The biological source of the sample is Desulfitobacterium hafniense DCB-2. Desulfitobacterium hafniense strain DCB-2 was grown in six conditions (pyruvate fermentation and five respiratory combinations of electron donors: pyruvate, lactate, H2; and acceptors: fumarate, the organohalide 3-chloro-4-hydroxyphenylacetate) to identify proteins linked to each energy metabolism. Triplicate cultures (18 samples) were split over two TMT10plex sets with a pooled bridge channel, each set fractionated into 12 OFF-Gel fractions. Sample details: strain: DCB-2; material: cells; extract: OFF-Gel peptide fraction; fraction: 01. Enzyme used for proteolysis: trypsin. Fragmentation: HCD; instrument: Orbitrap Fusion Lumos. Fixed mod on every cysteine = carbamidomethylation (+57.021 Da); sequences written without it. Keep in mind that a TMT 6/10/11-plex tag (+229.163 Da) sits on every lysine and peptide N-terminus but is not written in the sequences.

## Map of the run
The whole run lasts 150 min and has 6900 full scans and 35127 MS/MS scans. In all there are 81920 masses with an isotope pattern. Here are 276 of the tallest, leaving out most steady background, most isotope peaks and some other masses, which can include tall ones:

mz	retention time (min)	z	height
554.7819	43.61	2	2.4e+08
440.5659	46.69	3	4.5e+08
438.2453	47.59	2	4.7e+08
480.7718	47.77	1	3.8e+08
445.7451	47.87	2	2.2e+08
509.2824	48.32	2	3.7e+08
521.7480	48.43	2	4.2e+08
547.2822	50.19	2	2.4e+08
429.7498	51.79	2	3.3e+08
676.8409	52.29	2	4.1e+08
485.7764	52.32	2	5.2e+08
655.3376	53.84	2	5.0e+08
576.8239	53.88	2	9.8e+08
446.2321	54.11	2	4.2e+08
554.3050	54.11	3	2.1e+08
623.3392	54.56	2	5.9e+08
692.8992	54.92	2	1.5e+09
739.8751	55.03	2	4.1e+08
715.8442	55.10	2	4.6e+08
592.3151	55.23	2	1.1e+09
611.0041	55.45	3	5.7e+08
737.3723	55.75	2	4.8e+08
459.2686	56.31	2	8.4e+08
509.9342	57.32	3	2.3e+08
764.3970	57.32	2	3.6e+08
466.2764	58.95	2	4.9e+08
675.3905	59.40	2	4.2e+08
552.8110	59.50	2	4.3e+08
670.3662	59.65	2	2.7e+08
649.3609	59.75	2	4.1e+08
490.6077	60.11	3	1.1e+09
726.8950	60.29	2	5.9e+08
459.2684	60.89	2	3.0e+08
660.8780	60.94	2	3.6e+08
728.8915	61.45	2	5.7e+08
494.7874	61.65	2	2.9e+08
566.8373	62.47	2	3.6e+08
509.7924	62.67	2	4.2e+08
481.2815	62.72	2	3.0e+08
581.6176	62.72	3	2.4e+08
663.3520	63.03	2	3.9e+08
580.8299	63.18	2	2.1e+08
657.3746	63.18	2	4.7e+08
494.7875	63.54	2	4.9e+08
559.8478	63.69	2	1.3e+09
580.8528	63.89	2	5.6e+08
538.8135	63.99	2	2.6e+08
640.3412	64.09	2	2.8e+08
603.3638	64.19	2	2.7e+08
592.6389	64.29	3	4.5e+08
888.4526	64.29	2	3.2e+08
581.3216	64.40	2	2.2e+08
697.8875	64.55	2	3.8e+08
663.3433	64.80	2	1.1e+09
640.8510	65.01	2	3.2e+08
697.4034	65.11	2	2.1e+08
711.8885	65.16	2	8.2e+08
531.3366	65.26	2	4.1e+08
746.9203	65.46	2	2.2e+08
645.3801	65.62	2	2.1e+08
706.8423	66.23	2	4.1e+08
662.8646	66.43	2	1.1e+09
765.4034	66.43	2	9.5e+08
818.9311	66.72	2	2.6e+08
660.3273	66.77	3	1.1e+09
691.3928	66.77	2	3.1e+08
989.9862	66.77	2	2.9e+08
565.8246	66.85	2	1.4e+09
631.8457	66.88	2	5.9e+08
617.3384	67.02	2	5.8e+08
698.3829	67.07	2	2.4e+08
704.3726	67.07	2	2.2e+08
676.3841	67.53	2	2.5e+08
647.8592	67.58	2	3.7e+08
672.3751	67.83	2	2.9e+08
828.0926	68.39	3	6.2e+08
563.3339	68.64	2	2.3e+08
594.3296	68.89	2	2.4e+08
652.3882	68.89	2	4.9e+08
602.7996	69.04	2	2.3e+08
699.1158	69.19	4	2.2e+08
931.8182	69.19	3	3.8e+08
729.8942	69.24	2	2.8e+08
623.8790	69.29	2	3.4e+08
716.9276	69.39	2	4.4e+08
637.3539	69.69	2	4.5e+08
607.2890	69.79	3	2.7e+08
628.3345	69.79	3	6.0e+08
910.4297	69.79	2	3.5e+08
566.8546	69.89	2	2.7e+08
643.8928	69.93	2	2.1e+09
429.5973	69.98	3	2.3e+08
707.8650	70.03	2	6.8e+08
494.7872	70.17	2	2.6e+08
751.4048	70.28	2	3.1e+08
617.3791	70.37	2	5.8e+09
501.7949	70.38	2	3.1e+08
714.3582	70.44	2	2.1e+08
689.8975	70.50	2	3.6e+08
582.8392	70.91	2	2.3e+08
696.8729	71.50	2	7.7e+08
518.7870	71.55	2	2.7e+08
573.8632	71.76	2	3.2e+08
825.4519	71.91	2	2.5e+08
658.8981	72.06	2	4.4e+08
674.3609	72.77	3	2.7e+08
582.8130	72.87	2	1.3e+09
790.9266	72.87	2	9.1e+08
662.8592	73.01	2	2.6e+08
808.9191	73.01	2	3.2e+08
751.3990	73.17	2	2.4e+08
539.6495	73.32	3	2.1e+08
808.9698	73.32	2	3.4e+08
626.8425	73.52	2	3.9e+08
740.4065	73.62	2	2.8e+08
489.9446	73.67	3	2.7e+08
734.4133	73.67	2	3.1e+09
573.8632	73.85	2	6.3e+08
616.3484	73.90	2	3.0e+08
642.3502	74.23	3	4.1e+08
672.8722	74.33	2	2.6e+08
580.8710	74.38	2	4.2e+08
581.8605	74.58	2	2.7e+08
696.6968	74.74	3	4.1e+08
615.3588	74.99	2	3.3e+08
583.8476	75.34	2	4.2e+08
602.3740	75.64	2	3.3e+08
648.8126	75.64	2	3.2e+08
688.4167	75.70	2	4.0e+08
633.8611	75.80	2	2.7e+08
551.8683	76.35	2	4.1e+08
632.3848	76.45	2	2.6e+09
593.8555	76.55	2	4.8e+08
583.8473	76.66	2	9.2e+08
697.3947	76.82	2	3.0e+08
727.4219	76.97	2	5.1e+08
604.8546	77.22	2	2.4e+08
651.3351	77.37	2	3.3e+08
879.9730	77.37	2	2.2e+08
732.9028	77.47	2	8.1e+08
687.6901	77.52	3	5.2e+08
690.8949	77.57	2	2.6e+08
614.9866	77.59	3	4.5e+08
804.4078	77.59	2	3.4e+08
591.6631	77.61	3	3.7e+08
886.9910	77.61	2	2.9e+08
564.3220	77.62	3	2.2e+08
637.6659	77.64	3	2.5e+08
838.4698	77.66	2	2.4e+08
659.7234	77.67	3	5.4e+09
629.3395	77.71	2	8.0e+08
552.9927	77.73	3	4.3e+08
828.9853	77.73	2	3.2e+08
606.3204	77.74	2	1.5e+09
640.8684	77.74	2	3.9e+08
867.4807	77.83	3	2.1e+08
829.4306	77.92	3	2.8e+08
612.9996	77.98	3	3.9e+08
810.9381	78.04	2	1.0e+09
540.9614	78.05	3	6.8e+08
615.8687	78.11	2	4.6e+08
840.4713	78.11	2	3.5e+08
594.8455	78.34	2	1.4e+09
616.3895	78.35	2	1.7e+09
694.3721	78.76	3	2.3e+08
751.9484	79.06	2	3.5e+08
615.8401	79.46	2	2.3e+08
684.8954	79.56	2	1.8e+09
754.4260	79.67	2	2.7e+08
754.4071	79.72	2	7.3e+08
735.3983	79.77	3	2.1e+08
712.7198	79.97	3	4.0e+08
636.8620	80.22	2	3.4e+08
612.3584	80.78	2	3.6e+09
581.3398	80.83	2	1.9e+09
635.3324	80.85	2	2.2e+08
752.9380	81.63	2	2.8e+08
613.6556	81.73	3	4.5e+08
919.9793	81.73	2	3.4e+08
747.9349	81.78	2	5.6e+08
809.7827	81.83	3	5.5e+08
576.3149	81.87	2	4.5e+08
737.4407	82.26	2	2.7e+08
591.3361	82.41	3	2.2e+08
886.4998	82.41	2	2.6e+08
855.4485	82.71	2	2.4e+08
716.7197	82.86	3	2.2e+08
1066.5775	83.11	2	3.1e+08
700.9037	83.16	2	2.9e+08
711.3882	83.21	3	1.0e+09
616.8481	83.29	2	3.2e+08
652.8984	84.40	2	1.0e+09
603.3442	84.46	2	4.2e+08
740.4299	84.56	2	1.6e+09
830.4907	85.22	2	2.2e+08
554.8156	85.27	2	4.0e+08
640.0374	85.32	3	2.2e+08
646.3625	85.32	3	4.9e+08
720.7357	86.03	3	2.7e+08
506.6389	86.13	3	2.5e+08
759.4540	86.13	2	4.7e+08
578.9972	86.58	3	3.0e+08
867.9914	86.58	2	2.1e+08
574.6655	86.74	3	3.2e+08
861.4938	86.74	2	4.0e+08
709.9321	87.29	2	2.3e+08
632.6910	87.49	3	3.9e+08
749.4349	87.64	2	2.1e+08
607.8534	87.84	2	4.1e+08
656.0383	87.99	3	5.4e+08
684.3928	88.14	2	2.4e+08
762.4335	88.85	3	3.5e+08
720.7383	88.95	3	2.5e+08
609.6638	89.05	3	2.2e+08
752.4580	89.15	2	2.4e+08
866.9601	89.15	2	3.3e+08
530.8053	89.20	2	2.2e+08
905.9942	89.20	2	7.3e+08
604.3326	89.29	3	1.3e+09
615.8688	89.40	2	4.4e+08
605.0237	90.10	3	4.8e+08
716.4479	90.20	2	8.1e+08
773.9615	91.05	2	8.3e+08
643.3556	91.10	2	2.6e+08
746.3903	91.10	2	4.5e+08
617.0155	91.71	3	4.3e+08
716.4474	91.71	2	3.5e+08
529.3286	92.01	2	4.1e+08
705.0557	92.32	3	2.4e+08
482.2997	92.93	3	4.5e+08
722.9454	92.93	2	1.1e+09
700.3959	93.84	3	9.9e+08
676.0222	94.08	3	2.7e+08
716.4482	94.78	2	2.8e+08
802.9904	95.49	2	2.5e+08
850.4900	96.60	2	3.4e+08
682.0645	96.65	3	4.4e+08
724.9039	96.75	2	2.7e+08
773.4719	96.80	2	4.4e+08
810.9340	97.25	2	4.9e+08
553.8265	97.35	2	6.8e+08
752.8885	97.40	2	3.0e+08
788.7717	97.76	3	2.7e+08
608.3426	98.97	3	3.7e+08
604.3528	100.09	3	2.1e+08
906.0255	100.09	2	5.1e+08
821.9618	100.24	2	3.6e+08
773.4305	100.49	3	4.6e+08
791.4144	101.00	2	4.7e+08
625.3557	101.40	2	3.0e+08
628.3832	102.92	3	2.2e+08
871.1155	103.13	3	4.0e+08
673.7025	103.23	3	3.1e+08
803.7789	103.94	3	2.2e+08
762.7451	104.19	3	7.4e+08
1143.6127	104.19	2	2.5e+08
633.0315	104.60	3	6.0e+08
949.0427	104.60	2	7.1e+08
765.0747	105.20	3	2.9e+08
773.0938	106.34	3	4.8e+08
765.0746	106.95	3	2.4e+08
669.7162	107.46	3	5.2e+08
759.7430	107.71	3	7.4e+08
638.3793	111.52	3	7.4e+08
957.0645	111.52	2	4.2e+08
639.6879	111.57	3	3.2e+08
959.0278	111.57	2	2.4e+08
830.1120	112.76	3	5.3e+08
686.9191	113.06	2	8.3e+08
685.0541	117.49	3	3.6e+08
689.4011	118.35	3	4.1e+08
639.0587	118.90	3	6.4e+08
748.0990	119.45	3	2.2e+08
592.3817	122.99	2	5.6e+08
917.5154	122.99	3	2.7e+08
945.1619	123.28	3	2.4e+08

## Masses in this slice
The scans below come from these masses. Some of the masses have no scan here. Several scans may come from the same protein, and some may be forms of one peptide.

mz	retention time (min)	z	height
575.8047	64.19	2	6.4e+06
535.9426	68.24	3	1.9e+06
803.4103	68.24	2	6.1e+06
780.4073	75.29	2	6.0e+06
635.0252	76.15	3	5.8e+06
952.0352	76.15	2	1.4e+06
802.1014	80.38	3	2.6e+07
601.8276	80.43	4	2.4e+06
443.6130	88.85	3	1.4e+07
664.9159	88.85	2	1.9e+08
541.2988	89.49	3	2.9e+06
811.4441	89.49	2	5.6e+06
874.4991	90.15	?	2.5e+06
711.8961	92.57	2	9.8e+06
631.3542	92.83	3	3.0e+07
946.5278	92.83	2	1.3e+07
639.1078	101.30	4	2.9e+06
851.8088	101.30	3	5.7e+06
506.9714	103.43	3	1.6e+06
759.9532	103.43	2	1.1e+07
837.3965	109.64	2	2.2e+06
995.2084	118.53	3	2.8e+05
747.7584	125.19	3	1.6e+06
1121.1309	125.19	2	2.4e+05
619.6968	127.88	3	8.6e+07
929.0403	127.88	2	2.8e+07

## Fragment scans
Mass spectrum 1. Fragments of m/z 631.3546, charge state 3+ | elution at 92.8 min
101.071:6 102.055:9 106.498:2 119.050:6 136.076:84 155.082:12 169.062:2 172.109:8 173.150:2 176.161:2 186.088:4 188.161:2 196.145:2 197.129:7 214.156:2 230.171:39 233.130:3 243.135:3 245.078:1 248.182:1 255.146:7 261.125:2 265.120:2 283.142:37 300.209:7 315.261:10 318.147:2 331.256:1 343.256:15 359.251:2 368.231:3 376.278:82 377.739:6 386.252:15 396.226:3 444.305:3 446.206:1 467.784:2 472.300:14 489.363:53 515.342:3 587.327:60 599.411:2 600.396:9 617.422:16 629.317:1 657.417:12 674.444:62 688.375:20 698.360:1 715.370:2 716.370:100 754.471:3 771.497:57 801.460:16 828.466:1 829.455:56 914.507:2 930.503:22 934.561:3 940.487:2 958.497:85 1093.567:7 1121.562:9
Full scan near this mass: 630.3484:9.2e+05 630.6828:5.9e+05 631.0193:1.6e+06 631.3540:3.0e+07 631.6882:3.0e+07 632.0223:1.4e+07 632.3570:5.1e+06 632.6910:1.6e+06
Peptide candidates:
#1 IEDELEYPGQIK (99%)
Protein: Ribonuclease Y (rny, Q24W62)
Ion assignments:
Imm-Q	101.071
Imm-E	102.055
Imm-Y	136.076
internal-PG	155.082
internal-GQ	186.088
cleaved tag	230.171
internal-YP-CO	233.130
internal-EL	243.135
internal-ED	245.078
internal-YP	261.125
internal-PGQ	283.142
a1	315.261
internal-YPG	318.147
b1	343.256
y1-NH3	359.251
y1	376.278
y5-NH3++	377.739
y5++	386.252
internal-PGQI	396.226
a2	444.305
internal-YPGQ	446.206
y6++	467.784
b2	472.300
y2	489.363
b3	587.327
y3-H2O	599.411
y3-NH3	600.396
y3	617.422
y4-NH3	657.417
y4	674.444
a4	688.375
b4-H2O	698.360
b4	716.370
y5-NH3	754.471
y5	771.497
a5	801.460
b5	829.455
a6	930.503
y6	934.561
b6-H2O	940.487
b6	958.497
a7	1093.567
b7	1121.562

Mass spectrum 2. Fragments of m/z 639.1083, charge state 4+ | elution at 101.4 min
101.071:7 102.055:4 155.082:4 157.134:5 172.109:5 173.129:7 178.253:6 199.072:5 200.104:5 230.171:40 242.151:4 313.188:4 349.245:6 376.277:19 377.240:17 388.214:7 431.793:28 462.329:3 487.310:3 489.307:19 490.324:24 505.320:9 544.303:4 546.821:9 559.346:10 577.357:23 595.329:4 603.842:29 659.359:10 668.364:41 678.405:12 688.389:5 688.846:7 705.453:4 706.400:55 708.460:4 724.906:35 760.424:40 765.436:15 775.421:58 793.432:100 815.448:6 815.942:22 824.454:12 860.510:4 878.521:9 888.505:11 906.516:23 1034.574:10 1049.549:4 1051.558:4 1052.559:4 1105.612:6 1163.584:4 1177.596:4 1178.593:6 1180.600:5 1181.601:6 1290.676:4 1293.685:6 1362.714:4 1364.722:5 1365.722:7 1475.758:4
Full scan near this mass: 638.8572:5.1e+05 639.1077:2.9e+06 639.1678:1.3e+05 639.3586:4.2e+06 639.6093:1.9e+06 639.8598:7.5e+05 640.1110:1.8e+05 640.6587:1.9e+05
Peptide candidates:
#1 FLSESIQALENDDKEK (99%)
Protein: Flagellar secretion chaperone FliS (Dhaf_4165, B8FTT1)
Ion assignments:
Imm-Q	101.071
Imm-E	102.055
internal-QA-CO	172.109
internal-QA	200.104
cleaved tag	230.171
internal-IQ	242.151
internal-IQA	313.188
a1	349.245
y1	376.277
b1	377.240
y3++	431.793
a2	462.329
y2-H2O	487.310
y4++	489.307
b2	490.324
y2	505.320
y5++	546.821
b3-H2O	559.346
b3	577.357
y6-NH3++	595.329
y6++	603.842
y7-H2O++	659.359
y7++	668.364
a4	678.405
b4-H2O	688.389
b4	706.400
y8++	724.906
y9++	760.424
a5	765.436
b5-H2O	775.421
b5	793.432
y10-H2O++	815.448
y10-NH3++	815.942
y10++	824.454
a6	878.521
b6-H2O	888.505
b6	906.516
b7	1034.574
b8	1105.612

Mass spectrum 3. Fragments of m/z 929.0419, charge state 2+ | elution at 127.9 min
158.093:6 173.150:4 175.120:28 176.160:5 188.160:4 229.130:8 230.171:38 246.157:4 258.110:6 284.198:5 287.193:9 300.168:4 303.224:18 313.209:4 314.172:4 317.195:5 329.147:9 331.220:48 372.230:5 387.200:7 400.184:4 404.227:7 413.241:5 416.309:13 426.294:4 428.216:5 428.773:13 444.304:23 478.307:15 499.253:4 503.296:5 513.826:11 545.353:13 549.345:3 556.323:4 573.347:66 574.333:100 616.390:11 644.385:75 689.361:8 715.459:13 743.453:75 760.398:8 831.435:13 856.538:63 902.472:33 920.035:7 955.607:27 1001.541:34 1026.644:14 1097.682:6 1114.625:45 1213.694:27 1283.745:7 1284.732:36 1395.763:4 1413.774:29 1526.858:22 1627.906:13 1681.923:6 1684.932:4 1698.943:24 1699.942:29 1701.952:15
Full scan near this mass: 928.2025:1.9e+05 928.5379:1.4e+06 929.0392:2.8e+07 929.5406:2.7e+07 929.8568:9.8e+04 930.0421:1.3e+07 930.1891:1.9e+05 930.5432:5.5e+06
Peptide candidates:
#1 TIEAVLVAAADAVSAAR (99%)
Protein: Ribonuclease Y (rny, Q24W62)
Ion assignments:
y1-NH3	158.093
y1	175.120
y2-NH3	229.130
cleaved tag	230.171
y2	246.157
internal-AAD	258.110
internal-AVL	284.198
y3-NH3	300.168
a1	303.224
internal-IEA	314.172
y3	317.195
internal-AAAD	329.147
b1	331.220
y4-NH3	387.200
y4	404.227
internal-IEAV	413.241
a2	416.309
b2-H2O	426.294
b2	444.304
y5	503.296
a3	545.353
y6-H2O	556.323
b3	573.347
y6	574.333
a4	616.390
b4	644.385
y7	689.361
a5	715.459
b5	743.453
y8	760.398
y9	831.435
b6	856.538
y10	902.472
p-H2O++	920.035
b7	955.607
y11	1001.541
b8	1026.644
b9	1097.682
y12	1114.625
y13	1213.694
b11	1283.745
y14	1284.732
y15-H2O	1395.763
y15	1413.774
y16	1526.858

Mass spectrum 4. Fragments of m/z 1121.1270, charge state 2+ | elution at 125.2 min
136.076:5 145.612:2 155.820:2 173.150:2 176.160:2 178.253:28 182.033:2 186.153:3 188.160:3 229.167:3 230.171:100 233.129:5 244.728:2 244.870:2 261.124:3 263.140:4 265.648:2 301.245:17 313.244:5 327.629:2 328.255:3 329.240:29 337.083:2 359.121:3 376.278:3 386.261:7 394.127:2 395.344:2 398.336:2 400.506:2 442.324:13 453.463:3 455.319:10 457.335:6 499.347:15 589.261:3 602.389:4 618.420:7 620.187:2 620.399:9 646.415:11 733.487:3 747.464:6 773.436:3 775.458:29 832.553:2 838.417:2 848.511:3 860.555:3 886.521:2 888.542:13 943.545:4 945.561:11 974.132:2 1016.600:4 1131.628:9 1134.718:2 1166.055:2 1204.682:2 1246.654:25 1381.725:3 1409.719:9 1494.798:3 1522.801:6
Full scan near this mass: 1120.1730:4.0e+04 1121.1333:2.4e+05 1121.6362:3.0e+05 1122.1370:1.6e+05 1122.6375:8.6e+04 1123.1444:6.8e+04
Peptide candidates:
#1 VLGFELGADDYLVKPF (90%)
Protein: Stage 0 sporulation protein A homolog (Dhaf_3739, B8FRJ5)
Ion assignments:
Imm-Y	136.076
cleaved tag	230.171
y2	263.140
a1	301.245
b1	329.240
internal-GADD	359.121
internal-DDY	394.127
b2	442.324
internal-KP	455.319
internal-VK	457.335
b3	499.347
y3-H2O	602.389
a4	618.420
y3	620.399
b4	646.415
internal-YLVK	733.487
a5	747.464
b5	775.458
y5	832.553
b6	888.542
b7	945.561
b8	1016.600
b9	1131.628
b10	1246.654
a11	1381.725
b11	1409.719
b12	1522.801

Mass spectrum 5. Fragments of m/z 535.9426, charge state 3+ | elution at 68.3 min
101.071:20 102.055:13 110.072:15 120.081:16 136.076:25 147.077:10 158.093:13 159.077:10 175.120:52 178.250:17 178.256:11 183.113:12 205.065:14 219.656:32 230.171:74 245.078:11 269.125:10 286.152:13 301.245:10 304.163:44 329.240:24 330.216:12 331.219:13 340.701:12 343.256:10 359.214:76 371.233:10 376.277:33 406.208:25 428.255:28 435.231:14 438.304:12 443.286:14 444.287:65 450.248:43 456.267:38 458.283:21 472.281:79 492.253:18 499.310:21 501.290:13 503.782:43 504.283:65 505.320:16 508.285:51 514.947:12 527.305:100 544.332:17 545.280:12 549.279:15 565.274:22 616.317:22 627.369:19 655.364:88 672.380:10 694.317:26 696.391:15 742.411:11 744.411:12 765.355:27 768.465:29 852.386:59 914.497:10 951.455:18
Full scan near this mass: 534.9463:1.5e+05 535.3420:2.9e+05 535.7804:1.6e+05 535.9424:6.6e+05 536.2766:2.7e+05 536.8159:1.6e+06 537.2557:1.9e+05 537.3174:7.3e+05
Peptide candidates:
#1 EPAQVSAEDFQR (99%)
Protein: tRNA pseudouridine synthase B (truB, B8FR03)
Ion assignments:
Imm-Q	101.071
Imm-E	102.055
Imm-F	120.081
y1-NH3	158.093
y1	175.120
cleaved tag	230.171
y2-NH3	286.152
a1	331.219
b1	359.214
y3	450.248
b2	456.267
a3	499.310
b3	527.305
y4	565.274
a4	627.369
b4	655.364
y5	694.317
y6	765.355
y7	852.386
y8	951.455

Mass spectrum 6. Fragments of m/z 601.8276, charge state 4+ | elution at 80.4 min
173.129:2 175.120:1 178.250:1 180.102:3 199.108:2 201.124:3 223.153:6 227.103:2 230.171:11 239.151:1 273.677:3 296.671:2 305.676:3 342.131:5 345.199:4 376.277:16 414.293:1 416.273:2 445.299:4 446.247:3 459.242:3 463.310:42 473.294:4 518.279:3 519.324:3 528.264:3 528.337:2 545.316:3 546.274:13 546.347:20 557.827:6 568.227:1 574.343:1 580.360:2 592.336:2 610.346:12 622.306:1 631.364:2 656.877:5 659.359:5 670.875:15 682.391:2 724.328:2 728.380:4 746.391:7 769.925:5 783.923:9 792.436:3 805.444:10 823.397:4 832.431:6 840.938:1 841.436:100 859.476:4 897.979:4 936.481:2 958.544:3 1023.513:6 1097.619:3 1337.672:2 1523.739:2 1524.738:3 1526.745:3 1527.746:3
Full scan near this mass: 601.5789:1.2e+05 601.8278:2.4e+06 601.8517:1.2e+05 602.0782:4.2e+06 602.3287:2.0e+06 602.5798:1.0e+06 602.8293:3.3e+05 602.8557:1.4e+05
Peptide candidates:
#1 DNSLSIVRPEPEDIM(ox)SK (99%)
Protein: Putative ATP-dependent helicase (Dhaf_4009, B8FT03)
Ion assignments:
internal-SL-CO	173.129
internal-PE-CO	199.108
internal-SL	201.124
y2-H2O++	223.153
internal-PE	227.103
cleaved tag	230.171
y3-CH4SO++	273.677
y3-H2O++	296.671
y3++	305.676
internal-PED	342.131
b1	345.199
y1	376.277
y2-H2O	445.299
b2	459.242
y2	463.310
a3	518.279
b3-H2O	528.264
b3	546.274
y3-CH4SO	546.347
b8++	557.827
internal-PEPED	568.227
y3-H2O	592.336
y3	610.346
a4	631.364
b4	659.359
b10++	670.875
b5-H2O	728.380
b5	746.391
b12++	783.923
b13-H2O++	832.431
b13++	841.436
b6	859.476
b14++	897.979
b7	958.544
b8-NH3	1097.619

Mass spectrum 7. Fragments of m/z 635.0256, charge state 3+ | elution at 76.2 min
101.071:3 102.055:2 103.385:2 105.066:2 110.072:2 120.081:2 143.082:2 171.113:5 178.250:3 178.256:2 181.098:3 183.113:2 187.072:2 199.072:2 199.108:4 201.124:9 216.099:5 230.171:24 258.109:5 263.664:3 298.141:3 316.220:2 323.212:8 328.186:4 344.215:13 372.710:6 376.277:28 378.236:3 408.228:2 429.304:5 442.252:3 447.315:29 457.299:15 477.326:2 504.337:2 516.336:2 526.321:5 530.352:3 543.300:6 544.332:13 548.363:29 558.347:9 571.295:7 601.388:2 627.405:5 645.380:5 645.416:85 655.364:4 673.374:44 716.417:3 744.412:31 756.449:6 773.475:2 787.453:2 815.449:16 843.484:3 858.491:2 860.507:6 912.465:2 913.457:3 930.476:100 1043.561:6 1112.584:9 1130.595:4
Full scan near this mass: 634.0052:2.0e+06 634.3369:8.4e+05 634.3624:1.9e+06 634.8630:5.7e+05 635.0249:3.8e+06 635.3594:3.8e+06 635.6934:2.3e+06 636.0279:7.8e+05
Peptide candidates:
#1 NLSEAADISQPTAK (99%)
Protein: GTP-binding protein (Dhaf_4096, B8FTL3)
Ion assignments:
Imm-Q	101.071
Imm-E	102.055
internal-AA	143.082
internal-PT-CO	171.113
internal-PT-H2O	181.098
internal-LS-H2O	183.113
internal-AD	187.072
internal-PT	199.108
internal-LS	201.124
internal-SQ	216.099
cleaved tag	230.171
internal-AAD	258.109
a1	316.220
y4++	323.212
b1	344.215
y1	376.277
y5-H2O++	378.236
a2	429.304
y2	447.315
b2	457.299
a3	516.336
b3-H2O	526.321
y3-H2O	530.352
b3	544.332
y3	548.363
y4-H2O	627.405
a4	645.380
y4	645.416
b4-H2O	655.364
b4	673.374
a5	716.417
b5	744.412
y5-NH3	756.449
y5	773.475
a6	787.453
b6	815.449
y6-NH3	843.484
y6	860.507
b7-H2O	912.465
b7-NH3	913.457
b7	930.476
b8	1043.561
b9-H2O	1112.584
b9	1130.595

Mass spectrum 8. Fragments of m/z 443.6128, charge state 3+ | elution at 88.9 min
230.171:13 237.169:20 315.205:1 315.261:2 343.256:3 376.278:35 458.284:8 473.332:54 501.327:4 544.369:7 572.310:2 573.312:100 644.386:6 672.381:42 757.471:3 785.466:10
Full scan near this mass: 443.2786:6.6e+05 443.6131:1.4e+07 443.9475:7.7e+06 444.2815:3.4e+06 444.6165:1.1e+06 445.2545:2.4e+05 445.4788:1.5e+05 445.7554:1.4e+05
Peptide candidates:
#1 IDDVLAPK (99%)
Protein: Ribonuclease Y (rny, Q24W62)
Ion assignments:
cleaved tag	230.171
y2++	237.169
a1	315.261
b1	343.256
y1	376.278
b2	458.284
y2	473.332
y3	544.369
b3	573.312
a4	644.386
b4	672.381
a5	757.471
b5	785.466

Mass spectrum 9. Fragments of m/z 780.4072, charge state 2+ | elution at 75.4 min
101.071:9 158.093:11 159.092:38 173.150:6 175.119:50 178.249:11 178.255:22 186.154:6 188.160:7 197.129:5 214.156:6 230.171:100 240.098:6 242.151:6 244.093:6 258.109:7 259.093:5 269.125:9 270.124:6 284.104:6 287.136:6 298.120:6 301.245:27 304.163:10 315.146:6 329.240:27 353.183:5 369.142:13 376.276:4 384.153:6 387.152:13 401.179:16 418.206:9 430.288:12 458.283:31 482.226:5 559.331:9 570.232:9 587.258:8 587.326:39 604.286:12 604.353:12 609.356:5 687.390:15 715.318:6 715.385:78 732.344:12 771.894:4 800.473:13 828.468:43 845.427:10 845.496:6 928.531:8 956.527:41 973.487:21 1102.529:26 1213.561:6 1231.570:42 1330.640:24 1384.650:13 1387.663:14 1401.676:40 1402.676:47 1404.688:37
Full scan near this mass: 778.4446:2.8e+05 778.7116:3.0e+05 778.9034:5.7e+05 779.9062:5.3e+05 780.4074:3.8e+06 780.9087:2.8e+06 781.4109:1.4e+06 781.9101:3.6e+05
Peptide candidates:
#1 VEEQIQWNER (99%)
Protein: Putative ATP-dependent helicase (Dhaf_4009, B8FT03)
Ion assignments:
Imm-Q	101.071
y1-NH3	158.093
Imm-W	159.092
y1	175.119
internal-QI-CO	214.156
cleaved tag	230.171
internal-EQ-H2O	240.098
internal-QI	242.151
internal-NE	244.093
internal-EQ	258.109
internal-EE	259.093
y2-NH3	287.136
a1	301.245
y2	304.163
internal-QW	315.146
b1	329.240
internal-EEQ-H2O	369.142
internal-EEQ	387.152
y3-NH3	401.179
y3	418.206
a2	430.288
b2	458.283
a3	559.331
y4-NH3	587.258
b3	587.326
y4	604.286
a4	687.390
y5-NH3	715.318
b4	715.385
y5	732.344
p-NH3++	771.894
a5	800.473
b5	828.468
y6	845.427
a6	928.531
b6	956.527
y7	973.487
y8	1102.529
y9-H2O	1213.561
y9	1231.570

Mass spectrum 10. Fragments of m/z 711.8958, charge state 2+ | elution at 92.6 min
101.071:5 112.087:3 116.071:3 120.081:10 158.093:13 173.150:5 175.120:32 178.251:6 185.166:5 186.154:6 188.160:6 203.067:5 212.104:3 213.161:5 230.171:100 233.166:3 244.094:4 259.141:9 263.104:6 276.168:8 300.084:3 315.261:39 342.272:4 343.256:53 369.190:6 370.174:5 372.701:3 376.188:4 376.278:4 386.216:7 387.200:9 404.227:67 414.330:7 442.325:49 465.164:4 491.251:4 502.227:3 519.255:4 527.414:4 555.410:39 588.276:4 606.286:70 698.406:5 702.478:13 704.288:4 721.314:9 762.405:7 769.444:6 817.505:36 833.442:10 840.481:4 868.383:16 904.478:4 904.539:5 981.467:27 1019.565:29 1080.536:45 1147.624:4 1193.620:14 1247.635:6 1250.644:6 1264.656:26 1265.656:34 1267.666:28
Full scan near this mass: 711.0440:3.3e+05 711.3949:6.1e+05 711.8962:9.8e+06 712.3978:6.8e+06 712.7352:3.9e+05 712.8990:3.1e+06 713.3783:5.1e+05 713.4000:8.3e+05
Peptide candidates:
#1 IVLFDSDQTR (99%)
Protein: Putative ATP-dependent helicase (Dhaf_4009, B8FT03)
Ion assignments:
Imm-Q	101.071
Imm-R-NH3	112.087
Imm-F	120.081
y1-NH3	158.093
y1	175.120
internal-VL-CO	185.166
internal-DS	203.067
internal-VL	213.161
cleaved tag	230.171
internal-DQ	244.094
y2-NH3	259.141
internal-FD	263.104
y2	276.168
a1	315.261
b1	343.256
internal-LFD	376.188
y3-H2O	386.216
y3-NH3	387.200
y3	404.227
a2	414.330
b2	442.325
internal-FDSD	465.164
y4-NH3	502.227
y4	519.255
a3	527.414
b3	555.410
y5-H2O	588.276
y5	606.286
b4	702.478
y6-NH3	704.288
y6	721.314
b5	817.505
y7	868.383
b6	904.539
y8	981.467
b7	1019.565
y9	1080.536
b8	1147.624

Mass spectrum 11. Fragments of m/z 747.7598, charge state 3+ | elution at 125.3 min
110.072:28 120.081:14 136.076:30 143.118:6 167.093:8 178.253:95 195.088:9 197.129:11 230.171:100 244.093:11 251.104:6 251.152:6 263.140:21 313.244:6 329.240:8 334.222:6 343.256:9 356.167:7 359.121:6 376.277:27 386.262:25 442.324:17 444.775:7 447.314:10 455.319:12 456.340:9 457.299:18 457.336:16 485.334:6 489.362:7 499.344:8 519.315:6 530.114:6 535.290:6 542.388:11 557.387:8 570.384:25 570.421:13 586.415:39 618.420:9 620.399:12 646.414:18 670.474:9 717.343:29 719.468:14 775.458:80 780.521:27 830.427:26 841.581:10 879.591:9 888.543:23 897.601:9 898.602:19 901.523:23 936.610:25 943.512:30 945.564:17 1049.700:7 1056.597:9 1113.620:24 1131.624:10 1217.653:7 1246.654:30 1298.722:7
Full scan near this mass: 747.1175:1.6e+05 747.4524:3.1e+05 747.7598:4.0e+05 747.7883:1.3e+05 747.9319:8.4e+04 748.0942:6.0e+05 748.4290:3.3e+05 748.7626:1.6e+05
The same neutral mass as scan 4, at another charge and at about the same time. Recurring here: that scan's b4, b5, b6, b7, b9, b10, y2 and y3.
Peptide candidates:
#1 VLGFELGADDYLVKPF (99%)
Protein: Stage 0 sporulation protein A homolog (Dhaf_3739, B8FRJ5)
Ion assignments:
Imm-F	120.081
Imm-Y	136.076
cleaved tag	230.171
internal-GAD	244.093
y2	263.140
b1	329.240
internal-GADD	359.121
b2	442.324
b3	499.344
internal-LVK	570.421
a4	618.420
y3	620.399
b4	646.414
y4	719.468
b5	775.458
b6	888.543
b7	945.564
b9-H2O	1113.620
b9	1131.624
b10	1246.654

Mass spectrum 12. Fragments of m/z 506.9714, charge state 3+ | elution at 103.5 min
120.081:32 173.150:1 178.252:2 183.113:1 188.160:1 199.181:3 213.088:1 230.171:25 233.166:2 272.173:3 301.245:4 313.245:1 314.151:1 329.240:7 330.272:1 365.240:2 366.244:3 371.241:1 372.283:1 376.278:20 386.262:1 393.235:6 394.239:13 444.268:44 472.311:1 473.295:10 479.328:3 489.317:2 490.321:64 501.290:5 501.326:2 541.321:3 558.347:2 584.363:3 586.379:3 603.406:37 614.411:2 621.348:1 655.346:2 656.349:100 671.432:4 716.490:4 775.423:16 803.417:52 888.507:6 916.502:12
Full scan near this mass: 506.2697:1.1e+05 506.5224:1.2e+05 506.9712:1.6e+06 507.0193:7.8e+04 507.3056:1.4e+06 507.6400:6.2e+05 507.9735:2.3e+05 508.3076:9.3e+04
Peptide candidates:
#1 VDPDFLLNK (99%)
Protein: Putative ATP-dependent helicase (Dhaf_4009, B8FT03)
Ion assignments:
Imm-F	120.081
internal-DP	213.088
cleaved tag	230.171
a1	301.245
b1	329.240
y1	376.278
b2	444.268
y2-H2O	472.311
y2-NH3	473.295
y2	490.321
b3	541.321
y3-NH3	586.379
y3	603.406
b4	656.349
y4	716.490
a5	775.423
b5	803.417
a6	888.507
b6	916.502

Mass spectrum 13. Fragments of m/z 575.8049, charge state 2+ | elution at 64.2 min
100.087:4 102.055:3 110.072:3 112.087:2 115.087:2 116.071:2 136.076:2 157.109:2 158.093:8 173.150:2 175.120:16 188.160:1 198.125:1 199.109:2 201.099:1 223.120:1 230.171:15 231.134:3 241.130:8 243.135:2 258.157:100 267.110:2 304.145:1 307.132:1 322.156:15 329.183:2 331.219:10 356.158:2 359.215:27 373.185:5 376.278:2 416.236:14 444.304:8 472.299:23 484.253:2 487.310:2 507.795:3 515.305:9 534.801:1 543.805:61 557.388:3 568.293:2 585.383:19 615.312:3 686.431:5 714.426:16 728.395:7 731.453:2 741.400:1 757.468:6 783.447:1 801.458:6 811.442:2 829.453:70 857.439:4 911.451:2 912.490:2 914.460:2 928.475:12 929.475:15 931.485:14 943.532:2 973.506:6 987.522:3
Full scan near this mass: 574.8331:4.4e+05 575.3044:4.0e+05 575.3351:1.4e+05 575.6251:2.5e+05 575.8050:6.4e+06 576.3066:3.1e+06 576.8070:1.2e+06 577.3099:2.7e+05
Peptide candidates:
#1 EILEDM(ox)R (99%)
Protein: Flagellar secretion chaperone FliS (Dhaf_4165, B8FTT1)
Ion assignments:
Imm-E	102.055
Imm-R-NH3	112.087
y1-H2O	157.109
y1-NH3	158.093
y1	175.120
cleaved tag	230.171
y2-CH4SO	258.157
y2-H2O	304.145
y2	322.156
a1	331.219
b1	359.215
y3-CH4SO	373.185
a2	444.304
b2	472.299
p-CH4SO++	543.805
a3	557.388
b3	585.383
y5-CH4SO	615.312
a4	686.431
b4	714.426
y6-CH4SO	728.395
a5	801.458
b5-H2O	811.442
b5	829.453
b6-CH4SO	912.490

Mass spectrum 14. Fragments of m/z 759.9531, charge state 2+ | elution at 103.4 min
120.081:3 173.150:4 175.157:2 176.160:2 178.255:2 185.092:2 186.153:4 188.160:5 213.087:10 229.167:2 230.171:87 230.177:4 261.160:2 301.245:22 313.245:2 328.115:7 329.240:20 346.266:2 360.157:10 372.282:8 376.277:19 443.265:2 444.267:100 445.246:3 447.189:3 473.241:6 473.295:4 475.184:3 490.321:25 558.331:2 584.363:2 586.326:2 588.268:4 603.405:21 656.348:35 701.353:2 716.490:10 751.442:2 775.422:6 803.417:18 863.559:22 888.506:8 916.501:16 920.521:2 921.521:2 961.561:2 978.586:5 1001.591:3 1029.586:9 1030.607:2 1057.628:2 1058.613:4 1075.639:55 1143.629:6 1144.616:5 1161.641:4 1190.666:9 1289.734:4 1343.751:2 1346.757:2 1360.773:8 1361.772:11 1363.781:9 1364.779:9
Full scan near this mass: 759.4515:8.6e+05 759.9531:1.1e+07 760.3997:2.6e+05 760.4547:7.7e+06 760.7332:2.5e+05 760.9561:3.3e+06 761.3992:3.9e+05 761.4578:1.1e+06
The same neutral mass as scan 12, at another charge and at about the same time. Recurring here: that scan's b2, b4, b5, b6, y1, y2, y3 and y4.
Peptide candidates:
#1 VDPDFLLNK (99%)
Protein: Putative ATP-dependent helicase (Dhaf_4009, B8FT03)
Ion assignments:
Imm-F	120.081
internal-DP-CO	185.092
internal-DP	213.087
cleaved tag	230.171
internal-FL	261.160
a1	301.245
internal-DPD	328.115
b1	329.240
internal-PDF	360.157
y1	376.277
b2	444.267
internal-PDFL	473.241
y2-NH3	473.295
internal-DPDF	475.184
y2	490.321
internal-PDFLL	586.326
y3	603.405
b4	656.348
y4	716.490
p-NH3++	751.442
a5	775.422
b5	803.417
y5	863.559
a6	888.506
b6	916.501
y6-NH3	961.561
y6	978.586
a7	1001.591
b7	1029.586
y7-H2O	1057.628
y7-NH3	1058.613
y7	1075.639
b8	1143.629
y8	1190.666

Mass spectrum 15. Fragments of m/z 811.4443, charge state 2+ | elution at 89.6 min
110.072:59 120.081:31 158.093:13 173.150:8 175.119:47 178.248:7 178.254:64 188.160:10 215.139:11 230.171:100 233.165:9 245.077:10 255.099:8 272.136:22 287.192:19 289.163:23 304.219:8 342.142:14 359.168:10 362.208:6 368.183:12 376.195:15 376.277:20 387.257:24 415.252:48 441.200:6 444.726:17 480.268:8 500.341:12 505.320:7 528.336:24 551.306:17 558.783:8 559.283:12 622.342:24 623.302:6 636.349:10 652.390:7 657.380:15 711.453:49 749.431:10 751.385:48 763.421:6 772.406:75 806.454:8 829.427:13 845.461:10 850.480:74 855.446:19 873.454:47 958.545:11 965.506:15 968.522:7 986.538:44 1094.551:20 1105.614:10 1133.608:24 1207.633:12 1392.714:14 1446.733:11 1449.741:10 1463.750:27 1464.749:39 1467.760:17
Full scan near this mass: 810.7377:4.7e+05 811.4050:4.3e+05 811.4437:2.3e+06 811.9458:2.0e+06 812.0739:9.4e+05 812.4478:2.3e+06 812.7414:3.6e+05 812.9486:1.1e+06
Peptide candidates:
#1 GQIEDTLFISNR (99%)
Protein: Putative ATP-dependent helicase (Dhaf_4009, B8FT03)
Ion assignments:
Imm-F	120.081
y1-NH3	158.093
y1	175.119
internal-TL	215.139
cleaved tag	230.171
internal-ED	245.077
y2-NH3	272.136
b1	287.192
y2	289.163
y3-NH3	359.168
internal-TLF	362.208
y3	376.195
a2	387.257
b2	415.252
a3	500.341
b3	528.336
y5	636.349
b4	657.380
y6	749.431
b5	772.406
a6	845.461
y7	850.480
b6-H2O	855.446
b6	873.454
a7	958.545
y8	965.506
b7-H2O	968.522
b7	986.538
y9	1094.551
a8	1105.614
b8	1133.608
y10	1207.633

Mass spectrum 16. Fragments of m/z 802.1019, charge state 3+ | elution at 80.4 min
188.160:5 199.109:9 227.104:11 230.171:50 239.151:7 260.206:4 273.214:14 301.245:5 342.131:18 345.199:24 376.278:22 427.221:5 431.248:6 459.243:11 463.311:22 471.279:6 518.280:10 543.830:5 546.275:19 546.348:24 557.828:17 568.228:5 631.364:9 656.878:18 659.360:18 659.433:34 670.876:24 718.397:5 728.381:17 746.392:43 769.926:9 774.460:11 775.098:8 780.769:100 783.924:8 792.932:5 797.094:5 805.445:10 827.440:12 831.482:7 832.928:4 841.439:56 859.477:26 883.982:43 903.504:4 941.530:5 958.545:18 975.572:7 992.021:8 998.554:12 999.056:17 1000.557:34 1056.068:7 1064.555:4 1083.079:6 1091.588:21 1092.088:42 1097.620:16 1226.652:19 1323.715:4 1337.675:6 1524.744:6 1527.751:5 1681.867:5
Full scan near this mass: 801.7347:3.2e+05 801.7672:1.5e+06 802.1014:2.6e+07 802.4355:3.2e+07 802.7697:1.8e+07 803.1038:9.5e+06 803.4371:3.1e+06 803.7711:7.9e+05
Same neutral mass as scan 6, at another charge and at about the same time. Shared peaks include that scan's b6, b7, b8++, b10++, b12++, b13++, y1 and y2.
Peptide candidates:
#1 DNSLSIVRPEPEDIM(ox)SK (99%)
Protein: Putative ATP-dependent helicase (Dhaf_4009, B8FT03)
Ion assignments:
cleaved tag	230.171
internal-PED	342.131
b1	345.199
y1	376.278
a2	431.248
b2	459.243
y2	463.311
a3	518.280
b3	546.275
y3-CH4SO	546.348
b8++	557.828
internal-PEPED	568.228
a4	631.364
b4	659.360
y4-CH4SO	659.433
b10++	670.876
a5	718.397
b5-H2O	728.381
b5	746.392
y5-CH4SO	774.460
p-CH4SO+++	780.769
b12++	783.924
a6	831.482
b13-NH3++	832.928
b13++	841.439
b6	859.477
y6-CH4SO	903.504
b7	958.545
y7-CH4SO	1000.557
y7	1064.555
b8-NH3	1097.620
y9-CH4SO	1226.652
b10-NH3	1323.715
b13	1681.867

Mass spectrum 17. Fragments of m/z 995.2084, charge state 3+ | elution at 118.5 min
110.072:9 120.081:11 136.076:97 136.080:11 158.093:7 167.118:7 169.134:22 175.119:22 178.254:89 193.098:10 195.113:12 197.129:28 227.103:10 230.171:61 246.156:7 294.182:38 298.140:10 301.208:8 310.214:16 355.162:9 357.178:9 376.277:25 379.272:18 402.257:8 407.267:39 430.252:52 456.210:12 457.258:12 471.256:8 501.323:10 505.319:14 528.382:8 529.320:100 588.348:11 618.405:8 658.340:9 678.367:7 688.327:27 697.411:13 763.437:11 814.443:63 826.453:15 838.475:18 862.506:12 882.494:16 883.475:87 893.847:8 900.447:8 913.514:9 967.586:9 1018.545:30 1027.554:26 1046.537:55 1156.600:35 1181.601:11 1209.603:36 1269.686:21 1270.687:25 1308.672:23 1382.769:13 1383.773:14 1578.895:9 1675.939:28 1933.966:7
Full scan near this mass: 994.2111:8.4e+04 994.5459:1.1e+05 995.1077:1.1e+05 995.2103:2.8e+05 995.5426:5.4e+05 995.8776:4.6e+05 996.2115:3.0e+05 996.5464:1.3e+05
Peptide candidates:
#1 AEVPAEGYYVPPVILENVPESAALAR (99%)
Protein: Aldehyde Dehydrogenase (Dhaf_2634, B8FW48)
Ion assignments:
Imm-Y	136.076
y1-NH3	158.093
internal-PP-CO	167.118
internal-VP-CO	169.134
y1	175.119
internal-PP	195.113
internal-VP	197.129
internal-PE	227.103
cleaved tag	230.171
y2	246.156
internal-VPP	294.182
internal-PAE	298.140
b1	301.208
internal-PVI	310.214
internal-PAEG	355.162
internal-LEN	357.178
a2	402.257
internal-PPVI	407.267
b2	430.252
internal-PESAA	456.210
y9++	457.258
b3	529.320
y6	588.348
b5	697.411
y8	814.443
b6	826.453
y16++	838.475
b7	883.475
y9	913.514
a8	1018.545
y10	1027.554
b8	1046.537
y11	1156.600
a9	1181.601
b9	1209.603
y12	1269.686
y12 M+1	1270.687
b10	1308.672
y13	1382.769
y13 M+1	1383.773
y15	1578.895
y16	1675.939

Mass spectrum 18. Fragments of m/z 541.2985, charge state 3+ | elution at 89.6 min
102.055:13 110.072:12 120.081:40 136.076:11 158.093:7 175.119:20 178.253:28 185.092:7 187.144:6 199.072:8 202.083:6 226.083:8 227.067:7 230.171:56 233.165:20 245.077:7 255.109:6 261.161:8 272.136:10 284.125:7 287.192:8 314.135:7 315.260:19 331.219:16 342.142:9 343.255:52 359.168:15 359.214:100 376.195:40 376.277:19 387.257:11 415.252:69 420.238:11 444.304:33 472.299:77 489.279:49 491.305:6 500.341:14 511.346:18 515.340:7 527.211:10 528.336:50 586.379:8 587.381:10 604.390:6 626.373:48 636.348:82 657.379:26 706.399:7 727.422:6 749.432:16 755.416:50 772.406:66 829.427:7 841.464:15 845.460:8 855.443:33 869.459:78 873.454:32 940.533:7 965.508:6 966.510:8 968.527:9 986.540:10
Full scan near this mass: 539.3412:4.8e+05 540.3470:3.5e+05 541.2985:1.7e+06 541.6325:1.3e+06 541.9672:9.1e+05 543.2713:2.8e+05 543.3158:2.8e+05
Same neutral mass as scan 15, at another charge and at about the same time. Recurring here: scan 15's b5, b6, b7, y1, y3, y5, y6 and y8.
Peptide candidates:
#1 GQIEDTLFISNR (99%)
Protein: Putative ATP-dependent helicase (Dhaf_4009, B8FT03)
Ion assignments:
Imm-E	102.055
Imm-F	120.081
y1-NH3	158.093
y1	175.119
internal-SN	202.083
internal-ED-H2O	227.067
cleaved tag	230.171
internal-LF-CO	233.165
internal-ED	245.077
internal-LF	261.161
y2-NH3	272.136
b1	287.192
y3-NH3	359.168
y3	376.195
a2	387.257
b2	415.252
y4	489.279
a3	500.341
b3	528.336
y5	636.348
b4	657.379
y6	749.432
b5	772.406
a6	845.460
b6-H2O	855.443
b6	873.454
y8	965.508
b7-H2O	968.527
b7	986.540

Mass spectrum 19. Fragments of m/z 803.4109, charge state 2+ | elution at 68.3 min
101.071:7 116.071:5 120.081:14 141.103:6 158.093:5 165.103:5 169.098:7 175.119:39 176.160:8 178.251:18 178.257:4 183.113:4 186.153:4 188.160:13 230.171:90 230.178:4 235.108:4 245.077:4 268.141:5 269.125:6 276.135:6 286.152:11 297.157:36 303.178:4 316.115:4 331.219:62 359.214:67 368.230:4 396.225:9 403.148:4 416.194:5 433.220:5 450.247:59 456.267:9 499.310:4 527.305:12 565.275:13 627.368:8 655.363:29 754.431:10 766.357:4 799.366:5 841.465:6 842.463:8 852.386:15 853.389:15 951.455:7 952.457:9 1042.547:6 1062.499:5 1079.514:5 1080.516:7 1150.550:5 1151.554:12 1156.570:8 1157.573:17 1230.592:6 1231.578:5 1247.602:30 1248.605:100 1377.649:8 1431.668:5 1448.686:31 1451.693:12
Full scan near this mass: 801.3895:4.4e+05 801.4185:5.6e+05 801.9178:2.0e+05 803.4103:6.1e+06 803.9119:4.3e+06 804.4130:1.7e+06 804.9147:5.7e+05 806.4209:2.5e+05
Same neutral mass as scan 5, in a different charge state and at about the same time. The peaks in common include that scan's b2, b3, b4, y1, y3, y4, y7 and y8.
Peptide candidates:
#1 EPAQVSAEDFQR (99%)
Protein: tRNA pseudouridine synthase B (truB, B8FR03)
Ion assignments:
Imm-Q	101.071
Imm-F	120.081
internal-PA-CO	141.103
y1-NH3	158.093
internal-PA	169.098
y1	175.119
cleaved tag	230.171
internal-ED	245.077
internal-FQ	276.135
y2-NH3	286.152
internal-PAQ	297.157
y2	303.178
internal-AED	316.115
a1	331.219
b1	359.214
internal-PAQV	396.225
internal-SAED	403.148
y3-NH3	433.220
y3	450.247
b2	456.267
a3	499.310
b3	527.305
y4	565.275
a4	627.368
b4	655.363
b5	754.431
b6	841.465
y7	852.386
y7 M+1	853.389
y8	951.455
y9	1079.514
y10	1150.550
b9	1156.570
y11	1247.602

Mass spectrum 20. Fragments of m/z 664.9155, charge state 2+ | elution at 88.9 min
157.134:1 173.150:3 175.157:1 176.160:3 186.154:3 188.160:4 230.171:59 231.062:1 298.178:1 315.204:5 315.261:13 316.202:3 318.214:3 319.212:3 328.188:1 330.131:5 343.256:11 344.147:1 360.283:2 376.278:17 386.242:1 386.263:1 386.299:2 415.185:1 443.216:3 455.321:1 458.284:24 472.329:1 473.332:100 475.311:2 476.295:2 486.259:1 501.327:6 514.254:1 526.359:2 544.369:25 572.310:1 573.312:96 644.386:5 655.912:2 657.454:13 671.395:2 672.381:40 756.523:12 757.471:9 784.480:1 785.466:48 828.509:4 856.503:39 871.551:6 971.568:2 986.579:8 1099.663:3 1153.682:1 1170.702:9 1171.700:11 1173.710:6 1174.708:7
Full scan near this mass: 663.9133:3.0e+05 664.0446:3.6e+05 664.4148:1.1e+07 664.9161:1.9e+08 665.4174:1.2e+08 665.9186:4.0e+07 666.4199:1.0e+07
The same neutral mass as scan 8, at another charge and at about the same time. The peaks in common include scan 8's b1, b2, b3, b4, b5, y1, y2 and y3.
Peptide candidates:
#1 IDDVLAPK (99%)
Protein: Ribonuclease Y (rny, Q24W62)
Ion assignments:
cleaved tag	230.171
internal-DD	231.062
a1	315.261
internal-DVL	328.188
internal-DDV	330.131
b1	343.256
y1	376.278
internal-DDVL	443.216
y2-H2O	455.321
b2	458.284
y2	473.332
y3-H2O	526.359
y3	544.369
b3	573.312
a4	644.386
p-H2O++	655.912
y4	657.454
b4	672.381
y5	756.523
a5	757.471
b5	785.466
a6	828.509
b6	856.503
y6	871.551
y7	986.579

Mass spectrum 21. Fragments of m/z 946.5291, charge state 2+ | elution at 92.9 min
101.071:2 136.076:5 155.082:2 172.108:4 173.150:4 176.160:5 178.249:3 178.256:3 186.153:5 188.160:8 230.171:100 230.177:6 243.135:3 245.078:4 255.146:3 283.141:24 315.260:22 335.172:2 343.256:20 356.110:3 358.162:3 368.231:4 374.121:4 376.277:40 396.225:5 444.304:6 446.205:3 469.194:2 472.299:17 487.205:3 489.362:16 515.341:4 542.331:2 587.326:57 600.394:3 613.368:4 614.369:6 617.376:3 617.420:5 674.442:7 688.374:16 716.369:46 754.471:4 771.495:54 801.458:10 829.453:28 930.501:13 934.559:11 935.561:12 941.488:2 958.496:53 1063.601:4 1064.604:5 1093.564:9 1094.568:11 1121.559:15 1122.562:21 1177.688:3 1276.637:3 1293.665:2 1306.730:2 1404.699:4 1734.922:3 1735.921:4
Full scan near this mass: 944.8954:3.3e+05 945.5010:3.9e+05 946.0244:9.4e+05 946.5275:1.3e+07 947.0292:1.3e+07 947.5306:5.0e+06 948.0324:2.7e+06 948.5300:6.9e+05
The same neutral mass as scan 1, in a different charge state and at about the same time. Recurring here: that scan's b6, b7, y1, y2, y3, y4, y5 and y6.
Peptide candidates:
#1 IEDELEYPGQIK (99%)
Protein: Ribonuclease Y (rny, Q24W62)
Ion assignments:
Imm-Q	101.071
Imm-Y	136.076
internal-PG	155.082
cleaved tag	230.171
internal-EL	243.135
internal-ED	245.078
internal-PGQ	283.141
a1	315.260
b1	343.256
internal-EDE-H2O	356.110
internal-DEL	358.162
internal-EDE	374.121
y1	376.277
internal-PGQI	396.225
a2	444.304
internal-YPGQ	446.205
b2	472.299
internal-EDEL	487.205
y2	489.362
b3	587.326
y3-NH3	600.394
y3	617.420
y4	674.442
a4	688.374
b4	716.369
y5-NH3	754.471
y5	771.495
a5	801.458
b5	829.453
a6	930.501
y6	934.559
y6 M+1	935.561
b6	958.496
y7	1063.601
y7 M+1	1064.604
a7	1093.564
a7 M+1	1094.568
b7	1121.559

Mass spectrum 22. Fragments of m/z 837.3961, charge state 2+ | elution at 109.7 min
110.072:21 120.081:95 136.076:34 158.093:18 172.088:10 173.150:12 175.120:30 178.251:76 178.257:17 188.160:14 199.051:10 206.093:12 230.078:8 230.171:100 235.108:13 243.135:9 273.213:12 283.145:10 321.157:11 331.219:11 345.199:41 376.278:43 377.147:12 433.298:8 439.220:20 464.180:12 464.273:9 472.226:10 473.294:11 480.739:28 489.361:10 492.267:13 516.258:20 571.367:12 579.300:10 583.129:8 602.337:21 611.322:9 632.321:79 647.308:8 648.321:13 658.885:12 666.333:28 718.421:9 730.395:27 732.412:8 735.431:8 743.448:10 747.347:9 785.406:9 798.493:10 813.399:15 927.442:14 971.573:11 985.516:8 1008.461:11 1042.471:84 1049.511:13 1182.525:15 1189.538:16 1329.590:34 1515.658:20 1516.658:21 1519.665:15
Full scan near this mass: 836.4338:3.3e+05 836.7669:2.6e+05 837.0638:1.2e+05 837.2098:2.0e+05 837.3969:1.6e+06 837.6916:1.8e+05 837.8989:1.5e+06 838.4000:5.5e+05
Peptide candidates:
#1 DFSSFNDFFYR (99%)
Protein: Phosphatidylserine decarboxylase proenzyme (psd, B8FQ96)
Ion assignments:
Imm-F	120.081
Imm-Y	136.076
y1-NH3	158.093
y1	175.120
internal-ND	230.078
cleaved tag	230.171
internal-FS	235.108
y2-NH3	321.157
b1	345.199
internal-FND	377.147
internal-SFND	464.180
a2	464.273
b2	492.267
b3	579.300
y4	632.321
b4-H2O	648.321
b4	666.333
y5	747.347
a5	785.406
b5	813.399
b6	927.442
y7	1008.461
b7	1042.471
y9	1182.525
b8	1189.538
y10	1329.590

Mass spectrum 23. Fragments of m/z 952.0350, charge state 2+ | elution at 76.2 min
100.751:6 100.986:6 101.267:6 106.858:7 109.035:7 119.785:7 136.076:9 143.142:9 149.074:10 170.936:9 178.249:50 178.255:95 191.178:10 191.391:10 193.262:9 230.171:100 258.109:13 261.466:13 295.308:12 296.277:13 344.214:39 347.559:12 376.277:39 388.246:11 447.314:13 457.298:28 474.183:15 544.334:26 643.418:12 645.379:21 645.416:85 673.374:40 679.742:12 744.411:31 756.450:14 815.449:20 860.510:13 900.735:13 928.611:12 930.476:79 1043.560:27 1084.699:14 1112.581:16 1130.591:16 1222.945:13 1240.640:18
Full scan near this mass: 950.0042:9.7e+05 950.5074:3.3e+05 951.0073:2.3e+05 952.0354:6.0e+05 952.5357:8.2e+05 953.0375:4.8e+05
Same neutral mass as scan 7, at another charge and at about the same time. Recurring here: scan 7's b6, b7, b8, b9, y1, y2, y4 and y6.
Peptide candidates:
#1 NLSEAADISQPTAK (99%)
Protein: GTP-binding protein (Dhaf_4096, B8FTL3)
Ion assignments:
cleaved tag	230.171
internal-AAD	258.109
b1	344.214
y1	376.277
y2	447.314
b2	457.298
b3	544.334
a4	645.379
y4	645.416
b4	673.374
b5	744.411
y5-NH3	756.450
b6	815.449
y6	860.510
b7	930.476
b8	1043.560
b9-H2O	1112.581
b9	1130.591
b10-H2O	1240.640

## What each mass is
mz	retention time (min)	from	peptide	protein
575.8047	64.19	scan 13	EILEDM(ox)R	Flagellar secretion chaperone FliS (B8FTT1)
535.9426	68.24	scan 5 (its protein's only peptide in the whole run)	EPAQVSAEDFQR	truB (rests on one peptide)
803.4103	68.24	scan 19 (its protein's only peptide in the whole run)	EPAQVSAEDFQR	truB (rests on one peptide)
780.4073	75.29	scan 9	VEEQIQWNER	Putative ATP-dependent helicase (B8FT03)
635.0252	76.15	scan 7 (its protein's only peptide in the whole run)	NLSEAADISQPTAK	GTP-binding protein (B8FTL3) (rests on one peptide)
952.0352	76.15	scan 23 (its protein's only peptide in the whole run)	NLSEAADISQPTAK	GTP-binding protein (B8FTL3) (rests on one peptide)
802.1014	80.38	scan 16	DNSLSIVRPEPEDIM(ox)SK	Putative ATP-dependent helicase (B8FT03)
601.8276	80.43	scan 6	DNSLSIVRPEPEDIM(ox)SK	Putative ATP-dependent helicase (B8FT03)
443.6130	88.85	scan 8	IDDVLAPK	rny
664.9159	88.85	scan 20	IDDVLAPK	rny
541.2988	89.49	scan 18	GQIEDTLFISNR	Putative ATP-dependent helicase (B8FT03)
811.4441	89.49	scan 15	GQIEDTLFISNR	Putative ATP-dependent helicase (B8FT03)
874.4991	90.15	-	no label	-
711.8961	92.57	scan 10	IVLFDSDQTR	Putative ATP-dependent helicase (B8FT03)
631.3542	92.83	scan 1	IEDELEYPGQIK	rny
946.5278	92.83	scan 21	IEDELEYPGQIK	rny
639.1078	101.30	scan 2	FLSESIQALENDDKEK	Flagellar secretion chaperone FliS (B8FTT1)
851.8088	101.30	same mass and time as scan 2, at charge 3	FLSESIQALENDDKEK	Flagellar secretion chaperone FliS (B8FTT1)
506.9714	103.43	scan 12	VDPDFLLNK	Putative ATP-dependent helicase (B8FT03)
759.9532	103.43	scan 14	VDPDFLLNK	Putative ATP-dependent helicase (B8FT03)
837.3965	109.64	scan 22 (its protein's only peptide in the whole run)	DFSSFNDFFYR	psd (rests on one peptide)
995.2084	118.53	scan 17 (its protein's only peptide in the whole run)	AEVPAEGYYVPPVILENVPESAALAR	Aldehyde Dehydrogenase (B8FW48) (rests on one peptide)
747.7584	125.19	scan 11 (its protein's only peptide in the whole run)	VLGFELGADDYLVKPF	Stage 0 sporulation protein A homolog (B8FRJ5) (rests on one peptide)
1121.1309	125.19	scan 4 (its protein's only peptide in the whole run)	VLGFELGADDYLVKPF	Stage 0 sporulation protein A homolog (B8FRJ5) (rests on one peptide)
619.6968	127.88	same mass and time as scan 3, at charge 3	TIEAVLVAAADAVSAAR	rny
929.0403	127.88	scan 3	TIEAVLVAAADAVSAAR	rny

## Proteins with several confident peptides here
- Scans 1, 3, 8, 20 and 21: 3 peptides of Ribonuclease Y (rny, Q24W62). These scans cover residues 418-434, 483-490 and 499-510 of its 524 residues.
- Scans 2 and 13: 2 peptides of Flagellar secretion chaperone FliS (Dhaf_4165, B8FTT1). These scans cover residues 34-49 and 106-112 of its 130 residues.
- Scans 6, 9, 10, 12, 14, 15, 16 and 18: 5 peptides of Putative ATP-dependent helicase (Dhaf_4009, B8FT03). These scans cover residues 175-184, 251-260, 367-375, 515-526 and 591-607 of its 677 residues.